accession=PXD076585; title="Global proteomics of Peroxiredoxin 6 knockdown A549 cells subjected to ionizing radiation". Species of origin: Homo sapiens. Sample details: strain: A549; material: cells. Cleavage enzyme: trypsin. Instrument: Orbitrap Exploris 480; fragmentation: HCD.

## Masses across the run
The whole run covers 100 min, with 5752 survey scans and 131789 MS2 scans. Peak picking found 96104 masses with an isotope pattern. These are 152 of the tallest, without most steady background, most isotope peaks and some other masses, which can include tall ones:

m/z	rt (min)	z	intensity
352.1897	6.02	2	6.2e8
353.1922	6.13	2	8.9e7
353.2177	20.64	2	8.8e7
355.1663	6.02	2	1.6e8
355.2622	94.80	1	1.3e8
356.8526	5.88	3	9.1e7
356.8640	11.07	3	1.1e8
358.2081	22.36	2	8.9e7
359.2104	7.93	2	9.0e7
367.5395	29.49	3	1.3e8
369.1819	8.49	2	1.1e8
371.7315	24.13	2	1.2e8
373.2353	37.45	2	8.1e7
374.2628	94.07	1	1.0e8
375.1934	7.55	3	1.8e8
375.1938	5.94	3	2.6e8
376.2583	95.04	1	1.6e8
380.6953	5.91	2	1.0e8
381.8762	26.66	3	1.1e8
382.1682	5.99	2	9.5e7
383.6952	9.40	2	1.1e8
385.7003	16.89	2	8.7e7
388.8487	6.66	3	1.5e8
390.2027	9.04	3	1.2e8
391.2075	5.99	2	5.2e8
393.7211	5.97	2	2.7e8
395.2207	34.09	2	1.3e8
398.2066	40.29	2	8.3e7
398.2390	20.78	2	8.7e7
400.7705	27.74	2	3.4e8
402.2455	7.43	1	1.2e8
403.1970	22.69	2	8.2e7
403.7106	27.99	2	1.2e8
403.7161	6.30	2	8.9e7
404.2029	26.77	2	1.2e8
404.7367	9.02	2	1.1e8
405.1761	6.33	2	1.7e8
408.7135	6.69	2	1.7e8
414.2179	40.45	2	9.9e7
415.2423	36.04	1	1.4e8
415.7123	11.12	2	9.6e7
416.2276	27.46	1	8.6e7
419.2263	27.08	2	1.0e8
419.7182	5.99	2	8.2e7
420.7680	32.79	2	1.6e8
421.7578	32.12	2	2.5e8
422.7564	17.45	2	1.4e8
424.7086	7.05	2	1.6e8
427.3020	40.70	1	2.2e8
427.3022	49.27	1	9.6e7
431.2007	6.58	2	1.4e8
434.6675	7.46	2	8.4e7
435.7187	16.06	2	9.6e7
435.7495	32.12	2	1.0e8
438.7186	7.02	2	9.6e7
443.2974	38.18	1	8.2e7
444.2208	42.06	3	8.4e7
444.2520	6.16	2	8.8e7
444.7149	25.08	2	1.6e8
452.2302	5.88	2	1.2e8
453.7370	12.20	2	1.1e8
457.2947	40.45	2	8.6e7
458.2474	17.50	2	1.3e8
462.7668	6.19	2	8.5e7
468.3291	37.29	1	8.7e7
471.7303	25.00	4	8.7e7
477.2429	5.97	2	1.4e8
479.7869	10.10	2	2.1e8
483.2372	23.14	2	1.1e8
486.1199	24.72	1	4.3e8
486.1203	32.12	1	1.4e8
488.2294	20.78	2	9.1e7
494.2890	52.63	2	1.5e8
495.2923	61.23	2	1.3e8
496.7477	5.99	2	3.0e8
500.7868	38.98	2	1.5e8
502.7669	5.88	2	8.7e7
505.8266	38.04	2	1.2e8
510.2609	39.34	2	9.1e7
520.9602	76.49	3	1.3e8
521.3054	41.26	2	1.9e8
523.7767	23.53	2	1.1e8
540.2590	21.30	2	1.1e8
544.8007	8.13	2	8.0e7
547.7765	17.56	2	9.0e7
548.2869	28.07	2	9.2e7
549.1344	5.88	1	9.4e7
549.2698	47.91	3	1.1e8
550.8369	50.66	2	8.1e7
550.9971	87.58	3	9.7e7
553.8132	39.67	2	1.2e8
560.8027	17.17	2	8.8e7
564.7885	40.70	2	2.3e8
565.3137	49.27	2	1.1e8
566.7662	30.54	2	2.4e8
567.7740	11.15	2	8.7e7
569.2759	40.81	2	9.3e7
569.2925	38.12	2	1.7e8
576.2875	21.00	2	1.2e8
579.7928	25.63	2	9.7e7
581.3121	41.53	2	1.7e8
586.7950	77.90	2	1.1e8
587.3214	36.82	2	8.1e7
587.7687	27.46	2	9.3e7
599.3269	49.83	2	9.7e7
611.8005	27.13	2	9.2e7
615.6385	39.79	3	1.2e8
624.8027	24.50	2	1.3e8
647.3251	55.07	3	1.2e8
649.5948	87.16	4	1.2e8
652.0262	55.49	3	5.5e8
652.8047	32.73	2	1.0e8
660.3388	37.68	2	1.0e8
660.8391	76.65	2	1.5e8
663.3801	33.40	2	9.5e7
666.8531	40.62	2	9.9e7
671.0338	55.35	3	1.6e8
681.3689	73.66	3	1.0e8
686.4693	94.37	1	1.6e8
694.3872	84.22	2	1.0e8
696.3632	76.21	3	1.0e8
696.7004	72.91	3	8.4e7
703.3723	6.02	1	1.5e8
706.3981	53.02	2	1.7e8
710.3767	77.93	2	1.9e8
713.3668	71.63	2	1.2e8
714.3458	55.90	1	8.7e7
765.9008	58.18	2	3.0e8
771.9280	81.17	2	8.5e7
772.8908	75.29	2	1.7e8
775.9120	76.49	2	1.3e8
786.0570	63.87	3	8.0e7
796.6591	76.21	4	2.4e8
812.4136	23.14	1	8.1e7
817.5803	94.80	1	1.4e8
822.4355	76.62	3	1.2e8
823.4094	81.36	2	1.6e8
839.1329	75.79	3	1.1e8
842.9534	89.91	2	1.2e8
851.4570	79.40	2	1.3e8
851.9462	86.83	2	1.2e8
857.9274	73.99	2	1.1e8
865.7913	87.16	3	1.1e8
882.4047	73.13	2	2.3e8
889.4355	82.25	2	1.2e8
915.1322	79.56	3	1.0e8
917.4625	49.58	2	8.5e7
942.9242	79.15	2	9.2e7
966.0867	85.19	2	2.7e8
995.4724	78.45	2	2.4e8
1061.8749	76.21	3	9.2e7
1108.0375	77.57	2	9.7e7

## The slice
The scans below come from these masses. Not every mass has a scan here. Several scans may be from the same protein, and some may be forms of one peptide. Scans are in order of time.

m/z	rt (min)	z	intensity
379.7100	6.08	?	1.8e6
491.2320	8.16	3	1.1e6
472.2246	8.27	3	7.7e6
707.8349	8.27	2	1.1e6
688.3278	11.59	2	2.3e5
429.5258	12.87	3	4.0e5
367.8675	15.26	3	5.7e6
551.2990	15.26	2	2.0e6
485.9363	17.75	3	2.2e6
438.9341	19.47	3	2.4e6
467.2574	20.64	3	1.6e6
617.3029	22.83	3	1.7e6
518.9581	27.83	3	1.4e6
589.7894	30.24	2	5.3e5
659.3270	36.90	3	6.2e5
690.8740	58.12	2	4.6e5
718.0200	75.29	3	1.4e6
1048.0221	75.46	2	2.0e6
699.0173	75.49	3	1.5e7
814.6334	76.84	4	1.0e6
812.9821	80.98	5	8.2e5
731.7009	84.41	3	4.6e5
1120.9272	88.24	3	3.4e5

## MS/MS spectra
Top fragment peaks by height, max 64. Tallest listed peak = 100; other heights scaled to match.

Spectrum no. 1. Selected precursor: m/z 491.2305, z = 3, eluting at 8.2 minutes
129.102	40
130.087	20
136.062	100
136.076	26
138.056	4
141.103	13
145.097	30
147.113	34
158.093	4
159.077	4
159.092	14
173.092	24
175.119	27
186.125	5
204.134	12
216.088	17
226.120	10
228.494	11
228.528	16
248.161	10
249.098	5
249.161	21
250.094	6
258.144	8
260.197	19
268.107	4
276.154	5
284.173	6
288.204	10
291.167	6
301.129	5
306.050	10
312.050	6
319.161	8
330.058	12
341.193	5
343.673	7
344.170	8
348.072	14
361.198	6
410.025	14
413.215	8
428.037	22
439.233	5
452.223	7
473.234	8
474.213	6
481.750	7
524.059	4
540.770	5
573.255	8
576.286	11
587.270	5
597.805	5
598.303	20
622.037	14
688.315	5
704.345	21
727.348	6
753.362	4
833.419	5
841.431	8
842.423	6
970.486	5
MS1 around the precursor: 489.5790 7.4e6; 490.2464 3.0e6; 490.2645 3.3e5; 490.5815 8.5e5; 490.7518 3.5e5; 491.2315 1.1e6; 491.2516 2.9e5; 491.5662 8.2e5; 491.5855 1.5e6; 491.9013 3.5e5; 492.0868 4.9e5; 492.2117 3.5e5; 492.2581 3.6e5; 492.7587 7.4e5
Identified fragments:
- y1-H2O, 129.102
- y1-NH3, 130.087
- y1, 147.113
- imm W, 159.092
- b2, 258.144
- y2, 284.173
- b4, 573.255
- y4, 598.303
- y5, 727.348
Top hit: KEEE[Carbamidomethyl]ATEWQHK - 10%; KEEEATE[Carbamidomethyl]WQHK - 10%; KEE[Carbamidomethyl]EATEWQHK - 10%; KEEEATEWQH[Carbamidomethyl]K - 5%; other - 65%
Protein: Radixin (RDX, P35241), if the peptide is right

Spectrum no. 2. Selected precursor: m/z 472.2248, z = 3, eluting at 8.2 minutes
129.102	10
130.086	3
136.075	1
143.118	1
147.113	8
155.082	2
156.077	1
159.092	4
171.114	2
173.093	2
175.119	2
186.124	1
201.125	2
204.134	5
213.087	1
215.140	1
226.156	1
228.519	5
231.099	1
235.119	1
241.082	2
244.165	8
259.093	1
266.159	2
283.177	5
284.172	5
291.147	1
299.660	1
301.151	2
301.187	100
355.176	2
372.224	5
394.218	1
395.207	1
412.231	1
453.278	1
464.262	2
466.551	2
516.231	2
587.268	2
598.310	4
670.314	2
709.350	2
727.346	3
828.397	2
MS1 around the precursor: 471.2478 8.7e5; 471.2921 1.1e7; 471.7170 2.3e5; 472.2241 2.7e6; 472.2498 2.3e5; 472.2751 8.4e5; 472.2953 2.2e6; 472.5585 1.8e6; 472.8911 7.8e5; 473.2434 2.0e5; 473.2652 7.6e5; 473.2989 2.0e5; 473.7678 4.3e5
Identified fragments:
- y1-H2O, 129.102
- y1-NH3, 130.086
- y1, 147.113
- imm W, 159.092
- y2-H2O, 266.159
- y2, 284.172
- y4-NH3^2+, 291.147
- y4^2+, 299.660
- y5-H2O^2+, 355.176
- y3-H2O, 394.218
- y3-NH3, 395.207
- y3, 412.231
- parent-NH3^3+, 466.551
- b4, 516.231
- b5, 587.268
- y4, 598.310
- y5, 727.346
- y6, 828.397
Top hit: KEEEATEWQHK - 99%
Protein: Radixin (RDX, P35241)

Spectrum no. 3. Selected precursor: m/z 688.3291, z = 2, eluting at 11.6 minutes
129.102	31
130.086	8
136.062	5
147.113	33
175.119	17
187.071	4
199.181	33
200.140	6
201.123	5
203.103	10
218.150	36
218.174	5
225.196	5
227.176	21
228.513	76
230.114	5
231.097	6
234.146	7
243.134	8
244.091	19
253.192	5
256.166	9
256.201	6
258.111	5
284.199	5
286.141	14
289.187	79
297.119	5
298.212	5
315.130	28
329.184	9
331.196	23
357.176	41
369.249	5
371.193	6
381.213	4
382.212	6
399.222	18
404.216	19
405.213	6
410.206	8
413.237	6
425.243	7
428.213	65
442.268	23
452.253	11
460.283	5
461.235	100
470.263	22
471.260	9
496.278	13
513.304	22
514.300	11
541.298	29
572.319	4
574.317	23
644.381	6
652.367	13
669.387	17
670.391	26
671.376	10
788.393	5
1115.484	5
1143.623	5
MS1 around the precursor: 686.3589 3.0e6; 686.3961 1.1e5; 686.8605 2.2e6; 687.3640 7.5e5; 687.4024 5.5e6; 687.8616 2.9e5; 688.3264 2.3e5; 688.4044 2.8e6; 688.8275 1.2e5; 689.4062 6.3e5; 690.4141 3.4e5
Identified fragments: nothing assigned
Top hit: not identified

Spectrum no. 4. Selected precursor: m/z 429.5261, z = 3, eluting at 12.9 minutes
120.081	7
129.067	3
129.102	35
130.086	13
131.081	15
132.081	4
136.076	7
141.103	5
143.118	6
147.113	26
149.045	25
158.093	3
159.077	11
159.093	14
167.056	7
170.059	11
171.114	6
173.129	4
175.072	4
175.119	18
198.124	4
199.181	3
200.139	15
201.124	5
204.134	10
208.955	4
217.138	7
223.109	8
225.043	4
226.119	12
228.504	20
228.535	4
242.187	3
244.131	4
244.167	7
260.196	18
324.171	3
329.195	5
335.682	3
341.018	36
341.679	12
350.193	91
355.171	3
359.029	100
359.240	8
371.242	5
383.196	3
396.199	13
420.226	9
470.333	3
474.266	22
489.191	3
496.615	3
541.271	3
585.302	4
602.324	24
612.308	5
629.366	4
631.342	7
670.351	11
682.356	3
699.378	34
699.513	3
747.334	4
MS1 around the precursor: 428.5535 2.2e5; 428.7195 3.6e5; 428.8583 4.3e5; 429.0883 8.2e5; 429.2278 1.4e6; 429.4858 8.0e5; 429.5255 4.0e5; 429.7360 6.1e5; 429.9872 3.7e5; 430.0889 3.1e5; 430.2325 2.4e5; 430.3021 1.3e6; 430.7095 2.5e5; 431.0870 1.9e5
Identified fragments:
- y1-H2O, 129.102
- y1-NH3, 130.086
- y1, 147.113
- imm W, 159.093
- y5-H2O^2+, 355.171
Top hit: EEEATEWQHK - 45%; other - 55%
Protein: Radixin (RDX, P35241), if the peptide is right

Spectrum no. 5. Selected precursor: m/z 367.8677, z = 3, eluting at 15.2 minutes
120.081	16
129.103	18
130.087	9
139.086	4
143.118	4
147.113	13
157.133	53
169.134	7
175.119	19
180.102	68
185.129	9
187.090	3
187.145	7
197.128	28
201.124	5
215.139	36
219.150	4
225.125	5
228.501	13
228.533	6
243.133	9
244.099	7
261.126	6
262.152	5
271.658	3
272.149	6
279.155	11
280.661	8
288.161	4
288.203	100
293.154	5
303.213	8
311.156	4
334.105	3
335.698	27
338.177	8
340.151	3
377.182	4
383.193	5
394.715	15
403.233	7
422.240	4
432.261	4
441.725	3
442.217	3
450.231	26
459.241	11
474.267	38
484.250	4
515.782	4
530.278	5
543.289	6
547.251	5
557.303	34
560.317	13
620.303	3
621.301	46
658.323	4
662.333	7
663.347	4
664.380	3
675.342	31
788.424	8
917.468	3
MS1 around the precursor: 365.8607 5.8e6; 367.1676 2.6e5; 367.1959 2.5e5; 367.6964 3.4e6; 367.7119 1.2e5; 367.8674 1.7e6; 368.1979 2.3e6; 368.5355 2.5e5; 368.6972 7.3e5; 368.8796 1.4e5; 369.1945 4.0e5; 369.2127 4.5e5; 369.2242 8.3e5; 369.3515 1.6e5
Identified fragments:
- y1-H2O, 129.103
- y1-NH3, 130.087
- y1, 147.113
- a2, 157.133
- b2, 185.129
- y4-H2O^2+, 271.658
- y4-NH3^2+, 272.149
- y4^2+, 280.661
- y2, 303.213
- y5^2+, 338.177
- y6^2+, 394.715
- y3, 432.261
- y7-H2O^2+, 450.231
- y7^2+, 459.241
- y8^2+, 515.782
- y4-NH3, 543.289
- y4, 560.317
- y5-NH3, 658.323
- y5, 675.342
- y6, 788.424
- y7, 917.468
Top hit: ALELDQERK - 99%
Protein: Radixin (RDX, P35241)

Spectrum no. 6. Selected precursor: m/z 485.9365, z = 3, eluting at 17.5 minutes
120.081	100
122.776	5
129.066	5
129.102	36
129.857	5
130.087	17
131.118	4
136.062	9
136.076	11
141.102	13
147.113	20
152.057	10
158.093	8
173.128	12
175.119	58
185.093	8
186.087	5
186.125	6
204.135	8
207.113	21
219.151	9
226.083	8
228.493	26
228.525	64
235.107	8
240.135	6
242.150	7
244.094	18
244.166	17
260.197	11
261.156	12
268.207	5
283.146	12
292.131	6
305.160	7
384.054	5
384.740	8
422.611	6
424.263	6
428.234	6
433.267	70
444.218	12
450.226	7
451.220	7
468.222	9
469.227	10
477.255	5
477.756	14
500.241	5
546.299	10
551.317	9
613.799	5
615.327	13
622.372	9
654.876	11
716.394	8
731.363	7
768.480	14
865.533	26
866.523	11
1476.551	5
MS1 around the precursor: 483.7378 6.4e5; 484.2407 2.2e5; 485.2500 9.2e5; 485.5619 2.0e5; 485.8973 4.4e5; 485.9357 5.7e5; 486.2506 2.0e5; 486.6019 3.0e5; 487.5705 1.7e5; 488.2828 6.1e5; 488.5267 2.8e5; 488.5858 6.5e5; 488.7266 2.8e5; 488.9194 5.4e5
Identified fragments:
- imm F, 120.081
- y1-H2O, 129.102
- y1-NH3, 130.087
- y1, 147.113
- a2, 207.113
- b2, 235.107
- y2, 244.166
- y6^2+, 384.740
- y7^2+, 433.267
- y9-NH3^2+, 546.299
- PPNK[Carbamidomethyl]K internal, 622.372
- y11^2+, 654.876
- y6, 768.480
- y7, 865.533
Top hit: FSLQDPPNK[Carbamidomethyl]KPK - 35%; FSLQDPPNKK[Carbamidomethyl]PK - 35%; other - 30%
Protein: UDP-glucose 6-dehydrogenase (UGDH, O60701), if the peptide is right

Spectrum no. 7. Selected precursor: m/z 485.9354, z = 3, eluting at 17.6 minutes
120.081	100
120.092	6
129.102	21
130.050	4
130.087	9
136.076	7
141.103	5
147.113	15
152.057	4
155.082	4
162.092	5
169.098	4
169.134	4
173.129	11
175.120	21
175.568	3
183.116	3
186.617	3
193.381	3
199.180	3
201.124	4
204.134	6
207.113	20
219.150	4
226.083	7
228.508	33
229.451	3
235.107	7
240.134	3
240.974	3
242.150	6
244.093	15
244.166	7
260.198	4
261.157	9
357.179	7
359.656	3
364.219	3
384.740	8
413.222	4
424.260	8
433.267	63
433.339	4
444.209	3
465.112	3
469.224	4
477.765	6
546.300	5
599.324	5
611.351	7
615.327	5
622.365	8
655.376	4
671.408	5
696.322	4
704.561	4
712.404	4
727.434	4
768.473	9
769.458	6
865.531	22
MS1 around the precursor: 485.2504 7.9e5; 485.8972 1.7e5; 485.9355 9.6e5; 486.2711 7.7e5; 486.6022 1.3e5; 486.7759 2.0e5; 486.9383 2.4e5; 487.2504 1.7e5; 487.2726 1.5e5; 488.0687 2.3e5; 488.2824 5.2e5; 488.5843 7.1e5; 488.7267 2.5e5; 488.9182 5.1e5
Identified fragments:
- imm F, 120.081
- y1-H2O, 129.102
- y1-NH3, 130.087
- y1, 147.113
- SL-CO internal, 173.129
- SL internal, 201.124
- a2, 207.113
- b2, 235.107
- LQ internal, 242.150
- QD internal, 244.093
- y2, 244.166
- LQD internal, 357.179
- y6^2+, 384.740
- y7^2+, 433.267
- SLQD internal, 444.209
- y9-NH3^2+, 546.300
- y10^2+, 611.351
- PPNK[Carbamidomethyl]K internal, 622.365
- y6, 768.473
- y7, 865.531
Top hit: FSLQDPPNK[Carbamidomethyl]KPK - 35%; FSLQDPPNKK[Carbamidomethyl]PK - 35%; other - 30%
Protein: UDP-glucose 6-dehydrogenase (UGDH, O60701), if the peptide is right

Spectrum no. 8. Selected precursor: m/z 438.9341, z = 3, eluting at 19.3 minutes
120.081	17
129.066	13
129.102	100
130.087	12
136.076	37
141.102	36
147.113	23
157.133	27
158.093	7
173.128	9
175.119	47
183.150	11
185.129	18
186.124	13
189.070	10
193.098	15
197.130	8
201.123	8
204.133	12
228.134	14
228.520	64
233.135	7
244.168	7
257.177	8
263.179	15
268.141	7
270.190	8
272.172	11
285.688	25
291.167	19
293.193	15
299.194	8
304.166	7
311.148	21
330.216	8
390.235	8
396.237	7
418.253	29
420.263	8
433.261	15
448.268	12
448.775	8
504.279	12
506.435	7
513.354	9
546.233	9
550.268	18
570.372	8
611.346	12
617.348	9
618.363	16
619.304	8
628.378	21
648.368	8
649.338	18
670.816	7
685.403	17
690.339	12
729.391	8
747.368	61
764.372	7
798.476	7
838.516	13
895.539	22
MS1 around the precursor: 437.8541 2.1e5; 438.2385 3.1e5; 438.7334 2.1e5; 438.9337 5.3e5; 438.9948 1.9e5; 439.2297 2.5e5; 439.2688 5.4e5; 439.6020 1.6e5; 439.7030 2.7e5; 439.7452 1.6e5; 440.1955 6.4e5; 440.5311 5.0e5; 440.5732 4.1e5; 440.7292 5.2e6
Identified fragments:
- y1-H2O, 129.102
- y1-NH3, 130.087
- imm Y, 136.076
- y1, 147.113
- y2, 244.168
- y4^2+, 257.177
- y9^3+, 396.237
- b3, 420.263
- parent-NH3^3+, 433.261
- y7^2+, 448.268
- y4, 513.354
- y5, 685.403
- y6, 798.476
- y7, 895.539
Top hit: KYKPLD[Carbamidomethyl]LRPK - 65%; other - 35%
Protein: Large ribosomal subunit protein uL29 (RPL35, P42766), if the peptide is right

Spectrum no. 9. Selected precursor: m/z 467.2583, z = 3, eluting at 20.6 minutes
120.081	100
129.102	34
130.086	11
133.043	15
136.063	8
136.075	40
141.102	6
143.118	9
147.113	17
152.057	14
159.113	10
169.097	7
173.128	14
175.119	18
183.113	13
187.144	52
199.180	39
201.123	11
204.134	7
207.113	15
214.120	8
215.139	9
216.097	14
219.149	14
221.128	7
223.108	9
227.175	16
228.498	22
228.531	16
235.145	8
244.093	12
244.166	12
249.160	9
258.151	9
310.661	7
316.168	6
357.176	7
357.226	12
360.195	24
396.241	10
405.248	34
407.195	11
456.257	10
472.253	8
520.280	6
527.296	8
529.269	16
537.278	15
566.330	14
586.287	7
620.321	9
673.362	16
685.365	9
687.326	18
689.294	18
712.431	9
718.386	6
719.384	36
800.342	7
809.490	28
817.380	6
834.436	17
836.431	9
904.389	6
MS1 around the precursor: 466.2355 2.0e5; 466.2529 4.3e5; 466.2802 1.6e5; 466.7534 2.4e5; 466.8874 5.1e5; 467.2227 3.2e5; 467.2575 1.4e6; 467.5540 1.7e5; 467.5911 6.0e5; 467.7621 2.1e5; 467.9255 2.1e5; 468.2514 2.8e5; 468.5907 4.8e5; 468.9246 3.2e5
Identified fragments:
- imm F, 120.081
- y1-H2O, 129.102
- y1-NH3, 130.086
- y1, 147.113
- a2, 207.113
- y2, 244.166
- LQD internal, 357.176
- y7^2+, 405.248
- PPN[Deamidated]KK internal, 566.330
- y6, 712.431
- y7, 809.490
Top hit: FSLQDPPN[Deamidated]KKPK - 40%; other - 60%
Protein: UDP-glucose 6-dehydrogenase (UGDH, O60701), if the peptide is right

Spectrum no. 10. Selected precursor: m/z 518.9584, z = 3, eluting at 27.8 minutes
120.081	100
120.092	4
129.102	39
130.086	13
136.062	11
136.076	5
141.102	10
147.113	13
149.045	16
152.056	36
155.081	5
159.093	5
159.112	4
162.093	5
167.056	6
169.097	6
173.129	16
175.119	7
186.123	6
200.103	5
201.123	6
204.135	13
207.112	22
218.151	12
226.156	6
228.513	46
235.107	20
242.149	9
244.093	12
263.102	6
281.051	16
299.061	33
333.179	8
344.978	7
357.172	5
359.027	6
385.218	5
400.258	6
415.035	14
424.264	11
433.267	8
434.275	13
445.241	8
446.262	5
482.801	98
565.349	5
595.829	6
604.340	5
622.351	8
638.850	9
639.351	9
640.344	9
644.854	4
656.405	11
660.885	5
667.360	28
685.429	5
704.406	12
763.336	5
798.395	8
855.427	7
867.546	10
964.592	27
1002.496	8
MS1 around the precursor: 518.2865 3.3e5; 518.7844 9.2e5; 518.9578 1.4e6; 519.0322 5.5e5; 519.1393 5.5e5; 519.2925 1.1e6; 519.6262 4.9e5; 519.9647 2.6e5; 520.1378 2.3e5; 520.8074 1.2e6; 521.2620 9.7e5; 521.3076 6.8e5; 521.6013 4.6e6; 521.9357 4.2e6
Identified fragments:
- imm F, 120.081
- a2, 207.112
- b2, 235.107
- y3, 400.258
- y7^2+, 434.275
- y8^2+, 482.801
- PPNKK internal, 565.349
- y10-NH3^2+, 595.829
- y10^2+, 604.340
- y11^2+, 660.885
- y12^2+, 704.406
- y7, 867.546
- y8, 964.592
Top hit: FSLQDPPNKKPK[Carbamidomethyl]V - 65%; other - 35%
Protein: UDP-glucose 6-dehydrogenase (UGDH, O60701), if the peptide is right

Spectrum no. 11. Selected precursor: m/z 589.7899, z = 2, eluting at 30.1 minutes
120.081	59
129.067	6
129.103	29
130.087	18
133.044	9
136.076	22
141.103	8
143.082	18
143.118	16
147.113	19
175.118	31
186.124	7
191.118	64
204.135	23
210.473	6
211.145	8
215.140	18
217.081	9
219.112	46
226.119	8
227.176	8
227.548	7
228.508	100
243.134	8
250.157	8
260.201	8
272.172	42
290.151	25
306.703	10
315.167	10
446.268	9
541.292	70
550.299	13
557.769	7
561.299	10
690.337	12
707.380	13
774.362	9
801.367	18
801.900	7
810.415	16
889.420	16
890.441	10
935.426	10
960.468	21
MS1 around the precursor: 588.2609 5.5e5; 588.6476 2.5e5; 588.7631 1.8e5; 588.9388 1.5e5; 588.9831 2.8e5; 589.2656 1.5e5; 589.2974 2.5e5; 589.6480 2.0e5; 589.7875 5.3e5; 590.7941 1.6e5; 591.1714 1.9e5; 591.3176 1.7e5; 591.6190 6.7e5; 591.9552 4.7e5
Identified fragments:
- imm F, 120.081
- y1-H2O, 129.103
- y1-NH3, 130.087
- y1, 147.113
- a2, 191.118
- b2, 219.112
- b3, 290.151
- y2-H2O, 315.167
- y3, 446.268
- y4, 561.299
- y5, 690.337
- y6-NH3, 801.367
- y7, 889.420
- y8, 960.468
Top hit: AFAAQEDLE[Carbamidomethyl]K - 75%; other - 25%
Protein: Radixin (RDX, P35241), if the peptide is right

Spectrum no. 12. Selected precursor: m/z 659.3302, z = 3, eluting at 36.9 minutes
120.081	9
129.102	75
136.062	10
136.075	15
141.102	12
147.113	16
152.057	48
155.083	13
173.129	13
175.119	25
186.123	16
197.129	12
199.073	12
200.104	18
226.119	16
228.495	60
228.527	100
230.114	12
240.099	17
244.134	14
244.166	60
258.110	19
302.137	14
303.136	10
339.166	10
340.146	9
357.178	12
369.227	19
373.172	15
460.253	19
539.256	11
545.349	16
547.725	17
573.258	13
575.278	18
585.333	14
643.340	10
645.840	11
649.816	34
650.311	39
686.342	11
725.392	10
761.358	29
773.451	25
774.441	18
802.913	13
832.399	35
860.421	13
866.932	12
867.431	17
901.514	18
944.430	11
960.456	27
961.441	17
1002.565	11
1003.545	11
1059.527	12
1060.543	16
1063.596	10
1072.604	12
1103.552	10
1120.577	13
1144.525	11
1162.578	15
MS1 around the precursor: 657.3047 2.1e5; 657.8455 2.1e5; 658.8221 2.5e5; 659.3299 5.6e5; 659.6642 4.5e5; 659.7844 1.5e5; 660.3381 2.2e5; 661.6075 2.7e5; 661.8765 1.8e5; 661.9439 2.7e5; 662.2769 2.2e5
Identified fragments:
- y1-H2O, 129.102
- y1, 147.113
- b2-H2O, 226.119
- b2, 244.134
- b3, 373.172
- y4, 545.349
- b5, 573.258
- y5-NH3, 643.340
- y10^2+, 645.840
- b11-H2O^2+, 649.816
- b11-NH3^2+, 650.311
- b6, 686.342
- y6, 773.451
- y14^2+, 866.932
- y14^2+ M+1, 867.431
- y7, 901.514
- y8, 1002.565
- y9, 1162.578
Top hit: DKEAELQC[Carbamidomethyl]TQLDLERK - 99%
Protein: Tripartite motif-containing protein 16 (TRIM16, O95361)
Apparently also in the isolation window: QEVQAWDGEVR, 2+, precursor 658.81. Ions: y1 175.119, b2 258.110, b3 357.178, y4 460.253, y5 575.278, y6 761.358, y7 832.399, y8 960.456, y9 1059.527

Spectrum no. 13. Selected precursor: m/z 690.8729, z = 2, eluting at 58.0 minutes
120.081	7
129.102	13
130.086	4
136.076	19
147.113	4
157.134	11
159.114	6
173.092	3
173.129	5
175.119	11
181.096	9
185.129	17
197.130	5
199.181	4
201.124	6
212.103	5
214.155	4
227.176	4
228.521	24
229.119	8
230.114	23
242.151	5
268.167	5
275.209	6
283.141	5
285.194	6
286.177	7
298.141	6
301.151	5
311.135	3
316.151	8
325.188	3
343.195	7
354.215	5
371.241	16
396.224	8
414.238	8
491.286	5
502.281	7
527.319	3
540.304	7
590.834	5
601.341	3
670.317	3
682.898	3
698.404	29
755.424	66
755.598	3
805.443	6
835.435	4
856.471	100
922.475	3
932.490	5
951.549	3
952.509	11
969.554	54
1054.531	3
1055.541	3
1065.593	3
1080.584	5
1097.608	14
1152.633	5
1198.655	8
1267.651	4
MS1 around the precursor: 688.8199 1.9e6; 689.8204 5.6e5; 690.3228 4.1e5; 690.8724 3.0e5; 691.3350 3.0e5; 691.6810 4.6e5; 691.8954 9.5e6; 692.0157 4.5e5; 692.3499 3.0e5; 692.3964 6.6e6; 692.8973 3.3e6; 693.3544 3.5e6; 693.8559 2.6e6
Identified fragments:
- imm F, 120.081
- y1-H2O, 129.102
- y1-NH3, 130.086
- y1, 147.113
- a2, 201.124
- b2, 229.119
- y2, 275.209
- b3-H2O, 298.141
- b3, 316.151
- y4, 491.286
- y7, 805.443
- y8, 952.509
- y9, 1065.593
- y10, 1152.633
- y11, 1267.651
Top hit: IDSLFNTVTDKK - 90%
Protein: UDP-glucose 6-dehydrogenase (UGDH, O60701)

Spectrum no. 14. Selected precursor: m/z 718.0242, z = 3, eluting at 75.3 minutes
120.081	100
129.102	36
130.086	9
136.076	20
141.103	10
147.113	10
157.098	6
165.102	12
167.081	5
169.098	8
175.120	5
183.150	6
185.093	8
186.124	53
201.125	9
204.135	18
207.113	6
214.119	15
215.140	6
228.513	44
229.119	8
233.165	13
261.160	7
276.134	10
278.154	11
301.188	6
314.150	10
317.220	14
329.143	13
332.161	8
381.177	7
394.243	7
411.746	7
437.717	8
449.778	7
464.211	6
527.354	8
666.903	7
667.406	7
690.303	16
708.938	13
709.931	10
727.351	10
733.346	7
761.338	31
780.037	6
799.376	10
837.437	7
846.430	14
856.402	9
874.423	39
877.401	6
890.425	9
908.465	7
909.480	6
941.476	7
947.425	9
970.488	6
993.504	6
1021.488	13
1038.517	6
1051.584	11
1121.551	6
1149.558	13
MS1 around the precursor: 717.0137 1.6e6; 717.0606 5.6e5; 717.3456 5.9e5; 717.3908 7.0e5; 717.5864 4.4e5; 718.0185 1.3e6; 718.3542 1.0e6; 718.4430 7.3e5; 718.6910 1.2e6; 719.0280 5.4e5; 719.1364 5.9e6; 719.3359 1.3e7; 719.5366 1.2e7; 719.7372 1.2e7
Identified fragments: nothing assigned
Top hit: no reliable match

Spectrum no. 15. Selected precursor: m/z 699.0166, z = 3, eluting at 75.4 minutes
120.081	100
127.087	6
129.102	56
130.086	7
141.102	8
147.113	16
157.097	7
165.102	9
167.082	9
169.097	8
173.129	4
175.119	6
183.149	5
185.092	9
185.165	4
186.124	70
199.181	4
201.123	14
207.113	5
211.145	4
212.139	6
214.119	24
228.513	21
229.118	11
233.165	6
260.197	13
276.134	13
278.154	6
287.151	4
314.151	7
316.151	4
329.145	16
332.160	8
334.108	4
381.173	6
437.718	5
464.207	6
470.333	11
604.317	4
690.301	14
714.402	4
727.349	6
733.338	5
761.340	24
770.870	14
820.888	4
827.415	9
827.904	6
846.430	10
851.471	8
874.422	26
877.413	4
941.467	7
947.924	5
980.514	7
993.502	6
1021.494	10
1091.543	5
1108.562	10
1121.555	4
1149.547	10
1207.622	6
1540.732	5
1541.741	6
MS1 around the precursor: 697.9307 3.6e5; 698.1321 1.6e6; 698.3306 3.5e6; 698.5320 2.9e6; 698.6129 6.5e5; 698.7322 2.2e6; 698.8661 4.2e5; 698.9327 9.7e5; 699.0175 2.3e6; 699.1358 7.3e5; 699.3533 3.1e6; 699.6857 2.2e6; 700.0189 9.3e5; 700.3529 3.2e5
Identified fragments:
- y1-H2O, 129.102
- y1-NH3, 130.086
- y1, 147.113
- a2, 186.124
- b2, 214.119
- y2, 260.197
- LSD internal, 316.151
- b3, 329.145
- SDM internal, 334.108
- y4, 470.333
- y10^2+, 604.317
- y6, 714.402
- y12^2+, 727.349
- y13^2+, 770.870
- y14^2+, 827.415
- y16^2+, 941.467
- y9-NH3, 1091.543
- y9, 1108.562
- y10, 1207.622
- y13, 1540.732
- y13 M+1, 1541.741
Top hit: NVDLLSDMVQEHDEPILK - 99%
Protein: Nucleosome assembly protein 1-like 1 (NAP1L1, P55209)

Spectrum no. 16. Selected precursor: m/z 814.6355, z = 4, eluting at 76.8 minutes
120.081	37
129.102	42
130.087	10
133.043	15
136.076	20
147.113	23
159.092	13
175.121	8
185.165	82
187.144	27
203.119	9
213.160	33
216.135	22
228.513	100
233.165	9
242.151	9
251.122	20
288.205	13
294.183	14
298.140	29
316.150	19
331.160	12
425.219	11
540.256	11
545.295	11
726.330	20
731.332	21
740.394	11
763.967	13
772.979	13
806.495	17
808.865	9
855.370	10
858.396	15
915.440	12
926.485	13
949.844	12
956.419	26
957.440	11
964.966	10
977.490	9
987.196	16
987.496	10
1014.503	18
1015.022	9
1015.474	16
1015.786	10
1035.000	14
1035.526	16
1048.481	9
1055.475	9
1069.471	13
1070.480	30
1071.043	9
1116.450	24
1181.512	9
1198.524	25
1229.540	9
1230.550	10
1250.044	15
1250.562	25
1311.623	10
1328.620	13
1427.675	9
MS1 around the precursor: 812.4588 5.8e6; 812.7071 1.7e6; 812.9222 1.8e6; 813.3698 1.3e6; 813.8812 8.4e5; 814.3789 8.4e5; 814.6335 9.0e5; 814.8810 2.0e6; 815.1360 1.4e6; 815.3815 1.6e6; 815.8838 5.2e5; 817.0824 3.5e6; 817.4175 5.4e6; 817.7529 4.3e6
Identified fragments:
- imm F, 120.081
- y1-H2O, 129.102
- y1-NH3, 130.087
- imm C(cam), 133.043
- imm Y, 136.076
- y1, 147.113
- imm W, 159.092
- a2, 185.165
- b2, 213.160
- y2, 294.183
- SKD internal, 331.160
- y3, 425.219
- y4, 540.256
- y5, 726.330
- y6, 855.370
- y7, 956.419
- y18^2+, 1055.475
- y8, 1116.450
- y9, 1229.540
- y9 M+1, 1230.550
- y21^2+, 1250.044
- y10, 1328.620
- y11, 1427.675
Top hit: LVTISKDPYEAC[Carbamidomethyl]DGAHAVVIC[Carbamidomethyl]TEWDMFK - 99%
Protein: UDP-glucose 6-dehydrogenase (UGDH, O60701)

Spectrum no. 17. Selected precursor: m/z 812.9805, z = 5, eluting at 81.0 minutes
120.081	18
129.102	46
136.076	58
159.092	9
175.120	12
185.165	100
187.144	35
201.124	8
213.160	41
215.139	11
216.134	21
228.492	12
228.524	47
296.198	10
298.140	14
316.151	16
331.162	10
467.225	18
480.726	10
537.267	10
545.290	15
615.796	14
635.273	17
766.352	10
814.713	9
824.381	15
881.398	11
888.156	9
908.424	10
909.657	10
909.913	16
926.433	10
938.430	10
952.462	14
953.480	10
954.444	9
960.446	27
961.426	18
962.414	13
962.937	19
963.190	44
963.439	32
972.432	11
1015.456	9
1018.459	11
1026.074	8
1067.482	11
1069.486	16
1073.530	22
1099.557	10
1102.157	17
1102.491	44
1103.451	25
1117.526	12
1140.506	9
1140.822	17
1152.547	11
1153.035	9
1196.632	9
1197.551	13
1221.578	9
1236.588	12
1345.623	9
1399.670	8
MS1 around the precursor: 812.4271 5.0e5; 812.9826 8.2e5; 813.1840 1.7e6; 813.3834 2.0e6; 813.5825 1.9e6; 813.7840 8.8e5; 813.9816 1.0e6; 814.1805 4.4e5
Relative to scan 16, this peptide measures about 805.35 Da heavier. The peaks in common include scan 16's b2. Moved by the same mass: scan 16's y1 to 952.462 (y7 here), y2 to 1099.557 (y8 here), y4 to 1345.623 (y10 here).
Identified fragments:
- imm F, 120.081
- imm Y, 136.076
- imm W, 159.092
- y1, 175.120
- a2, 185.165
- b2, 213.160
- b3-H2O, 296.198
- SKD internal, 331.162
- y3, 467.225
- y9^2+, 615.796
- y11^2+, 766.352
- y6, 824.381
- y13^2+, 881.398
- y7, 952.462
- y14^2+, 961.426
- y24^3+, 972.432
- y25^3+, 1015.456
- y16^2+, 1067.482
- y8, 1099.557
- y27^3+, 1102.157
- y27^3+ M+1, 1102.491
- y28^3+, 1140.506
- y18^2+, 1152.547
- y10, 1345.623
Top hit: LVTISKDPYEAC[Carbamidomethyl]DGAHAVVIC[Carbamidomethyl]TEWDMFKELDYER - 99%
Protein: UDP-glucose 6-dehydrogenase (UGDH, O60701)

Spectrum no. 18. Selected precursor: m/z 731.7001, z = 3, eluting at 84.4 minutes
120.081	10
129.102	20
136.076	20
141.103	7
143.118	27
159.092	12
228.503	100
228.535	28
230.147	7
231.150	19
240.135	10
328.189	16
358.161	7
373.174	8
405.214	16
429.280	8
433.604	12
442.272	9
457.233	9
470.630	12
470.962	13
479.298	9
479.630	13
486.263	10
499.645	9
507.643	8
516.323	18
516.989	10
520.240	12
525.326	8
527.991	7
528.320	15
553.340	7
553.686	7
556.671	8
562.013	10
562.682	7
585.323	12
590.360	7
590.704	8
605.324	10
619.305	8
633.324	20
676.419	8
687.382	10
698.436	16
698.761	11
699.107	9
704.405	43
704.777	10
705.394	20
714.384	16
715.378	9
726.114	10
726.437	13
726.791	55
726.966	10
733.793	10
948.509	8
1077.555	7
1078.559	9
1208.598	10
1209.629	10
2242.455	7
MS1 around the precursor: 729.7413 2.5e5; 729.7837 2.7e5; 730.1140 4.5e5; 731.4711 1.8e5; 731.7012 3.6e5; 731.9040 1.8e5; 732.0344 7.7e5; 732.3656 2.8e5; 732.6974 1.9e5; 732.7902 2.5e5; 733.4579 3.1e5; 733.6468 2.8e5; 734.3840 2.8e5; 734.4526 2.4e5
Identified fragments:
- y1-H2O, 129.102
- imm Y, 136.076
- a2, 143.118
- imm W, 159.092
- y3, 429.280
- y7, 948.509
- y8, 1077.555
- y8 M+1, 1078.559
- y9, 1208.598
Top hit: GIIWGEDTLMEYLENPK[Carbamidomethyl]K - 40%; other - 60%
Protein: Cytochrome c (CYCS, P99999), if the peptide is right

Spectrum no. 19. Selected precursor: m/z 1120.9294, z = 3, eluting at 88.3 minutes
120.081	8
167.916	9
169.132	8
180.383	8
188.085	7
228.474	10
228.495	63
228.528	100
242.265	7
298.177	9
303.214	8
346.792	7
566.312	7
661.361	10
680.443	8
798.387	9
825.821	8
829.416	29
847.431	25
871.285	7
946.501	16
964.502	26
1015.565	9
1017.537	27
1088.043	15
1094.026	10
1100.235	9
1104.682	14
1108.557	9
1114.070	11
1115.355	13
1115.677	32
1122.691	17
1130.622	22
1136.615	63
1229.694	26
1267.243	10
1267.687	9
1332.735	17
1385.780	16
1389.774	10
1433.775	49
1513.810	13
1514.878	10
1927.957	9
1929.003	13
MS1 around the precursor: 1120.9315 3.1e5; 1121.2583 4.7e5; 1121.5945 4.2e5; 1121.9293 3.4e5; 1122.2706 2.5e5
Identified fragments:
- PVT internal, 298.177
- y2, 303.214
- y6, 661.361
- b7, 829.416
- y8, 847.431
- y9, 946.501
- y20^2+, 964.502
- y10, 1017.537
- y11, 1130.622
- b10, 1136.615
- y12, 1229.694
- b12, 1332.735
- y14, 1385.780
- b13, 1433.775
- y16, 1513.810
Top hit: [Gln->pyro-Glu]-QGLYDRLPPLPVTPGMEGAGVVIAVGEGVSDRK - 90%
Protein: Synaptic vesicle membrane protein VAT-1 homolog (VAT1, Q99536)

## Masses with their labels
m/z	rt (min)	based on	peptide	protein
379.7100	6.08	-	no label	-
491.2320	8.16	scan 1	KEEE[Carbamidomethyl]ATEWQHK (only a guess)	RDX, if the peptide is right
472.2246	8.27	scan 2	KEEEATEWQHK	RDX
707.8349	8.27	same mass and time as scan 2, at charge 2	KEEEATEWQHK	RDX
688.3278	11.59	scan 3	no label	-
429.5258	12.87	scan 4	EEEATEWQHK (only a guess)	RDX, if the peptide is right
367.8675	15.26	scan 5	ALELDQERK	RDX
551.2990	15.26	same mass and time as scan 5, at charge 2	ALELDQERK	RDX
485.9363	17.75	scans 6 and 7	FSLQDPPNK[Carbamidomethyl]KPK (only a guess)	UGDH, if the peptide is right
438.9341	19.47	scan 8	KYKPLD[Carbamidomethyl]LRPK (uncertain)	RPL35, if the peptide is right
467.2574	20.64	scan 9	FSLQDPPN[Deamidated]KKPK (only a guess)	UGDH, if the peptide is right
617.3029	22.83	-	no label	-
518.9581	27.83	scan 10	FSLQDPPNKKPK[Carbamidomethyl]V (uncertain)	UGDH, if the peptide is right
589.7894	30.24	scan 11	AFAAQEDLE[Carbamidomethyl]K (uncertain)	RDX, if the peptide is right
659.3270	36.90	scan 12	DKEAELQC[Carbamidomethyl]TQLDLERK	TRIM16
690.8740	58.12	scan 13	IDSLFNTVTDKK	UGDH
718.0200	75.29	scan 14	no label	-
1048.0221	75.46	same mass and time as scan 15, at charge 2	NVDLLSDMVQEHDEPILK	NAP1L1
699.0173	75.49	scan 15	NVDLLSDMVQEHDEPILK	NAP1L1
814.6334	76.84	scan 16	LVTISKDPYEAC[Carbamidomethyl]DGAHAVVIC[Carbamidomethyl]TEWDMFK	UGDH
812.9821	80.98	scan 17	LVTISKDPYEAC[Carbamidomethyl]DGAHAVVIC[Carbamidomethyl]TEWDMFKELDYER	UGDH
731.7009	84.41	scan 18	GIIWGEDTLMEYLENPK[Carbamidomethyl]K (only a guess)	CYCS, if the peptide is right
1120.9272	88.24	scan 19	[Gln->pyro-Glu]-QGLYDRLPPLPVTPGMEGAGVVIAVGEGVSDRK	VAT1

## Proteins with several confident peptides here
- Scans 2 and 5: 2 peptides of Radixin (RDX, P35241). These scans cover residues 372-380 and 438-448 of its 583 residues. Scans 1, 4 and 11 may belong here too.
- Scans 13, 16 and 17: 3 peptides of UDP-glucose 6-dehydrogenase (UGDH, O60701). These scans cover residues 319-330 and 394-427 of its 494 residues. Scans 6, 7, 9 and 10 may belong here too.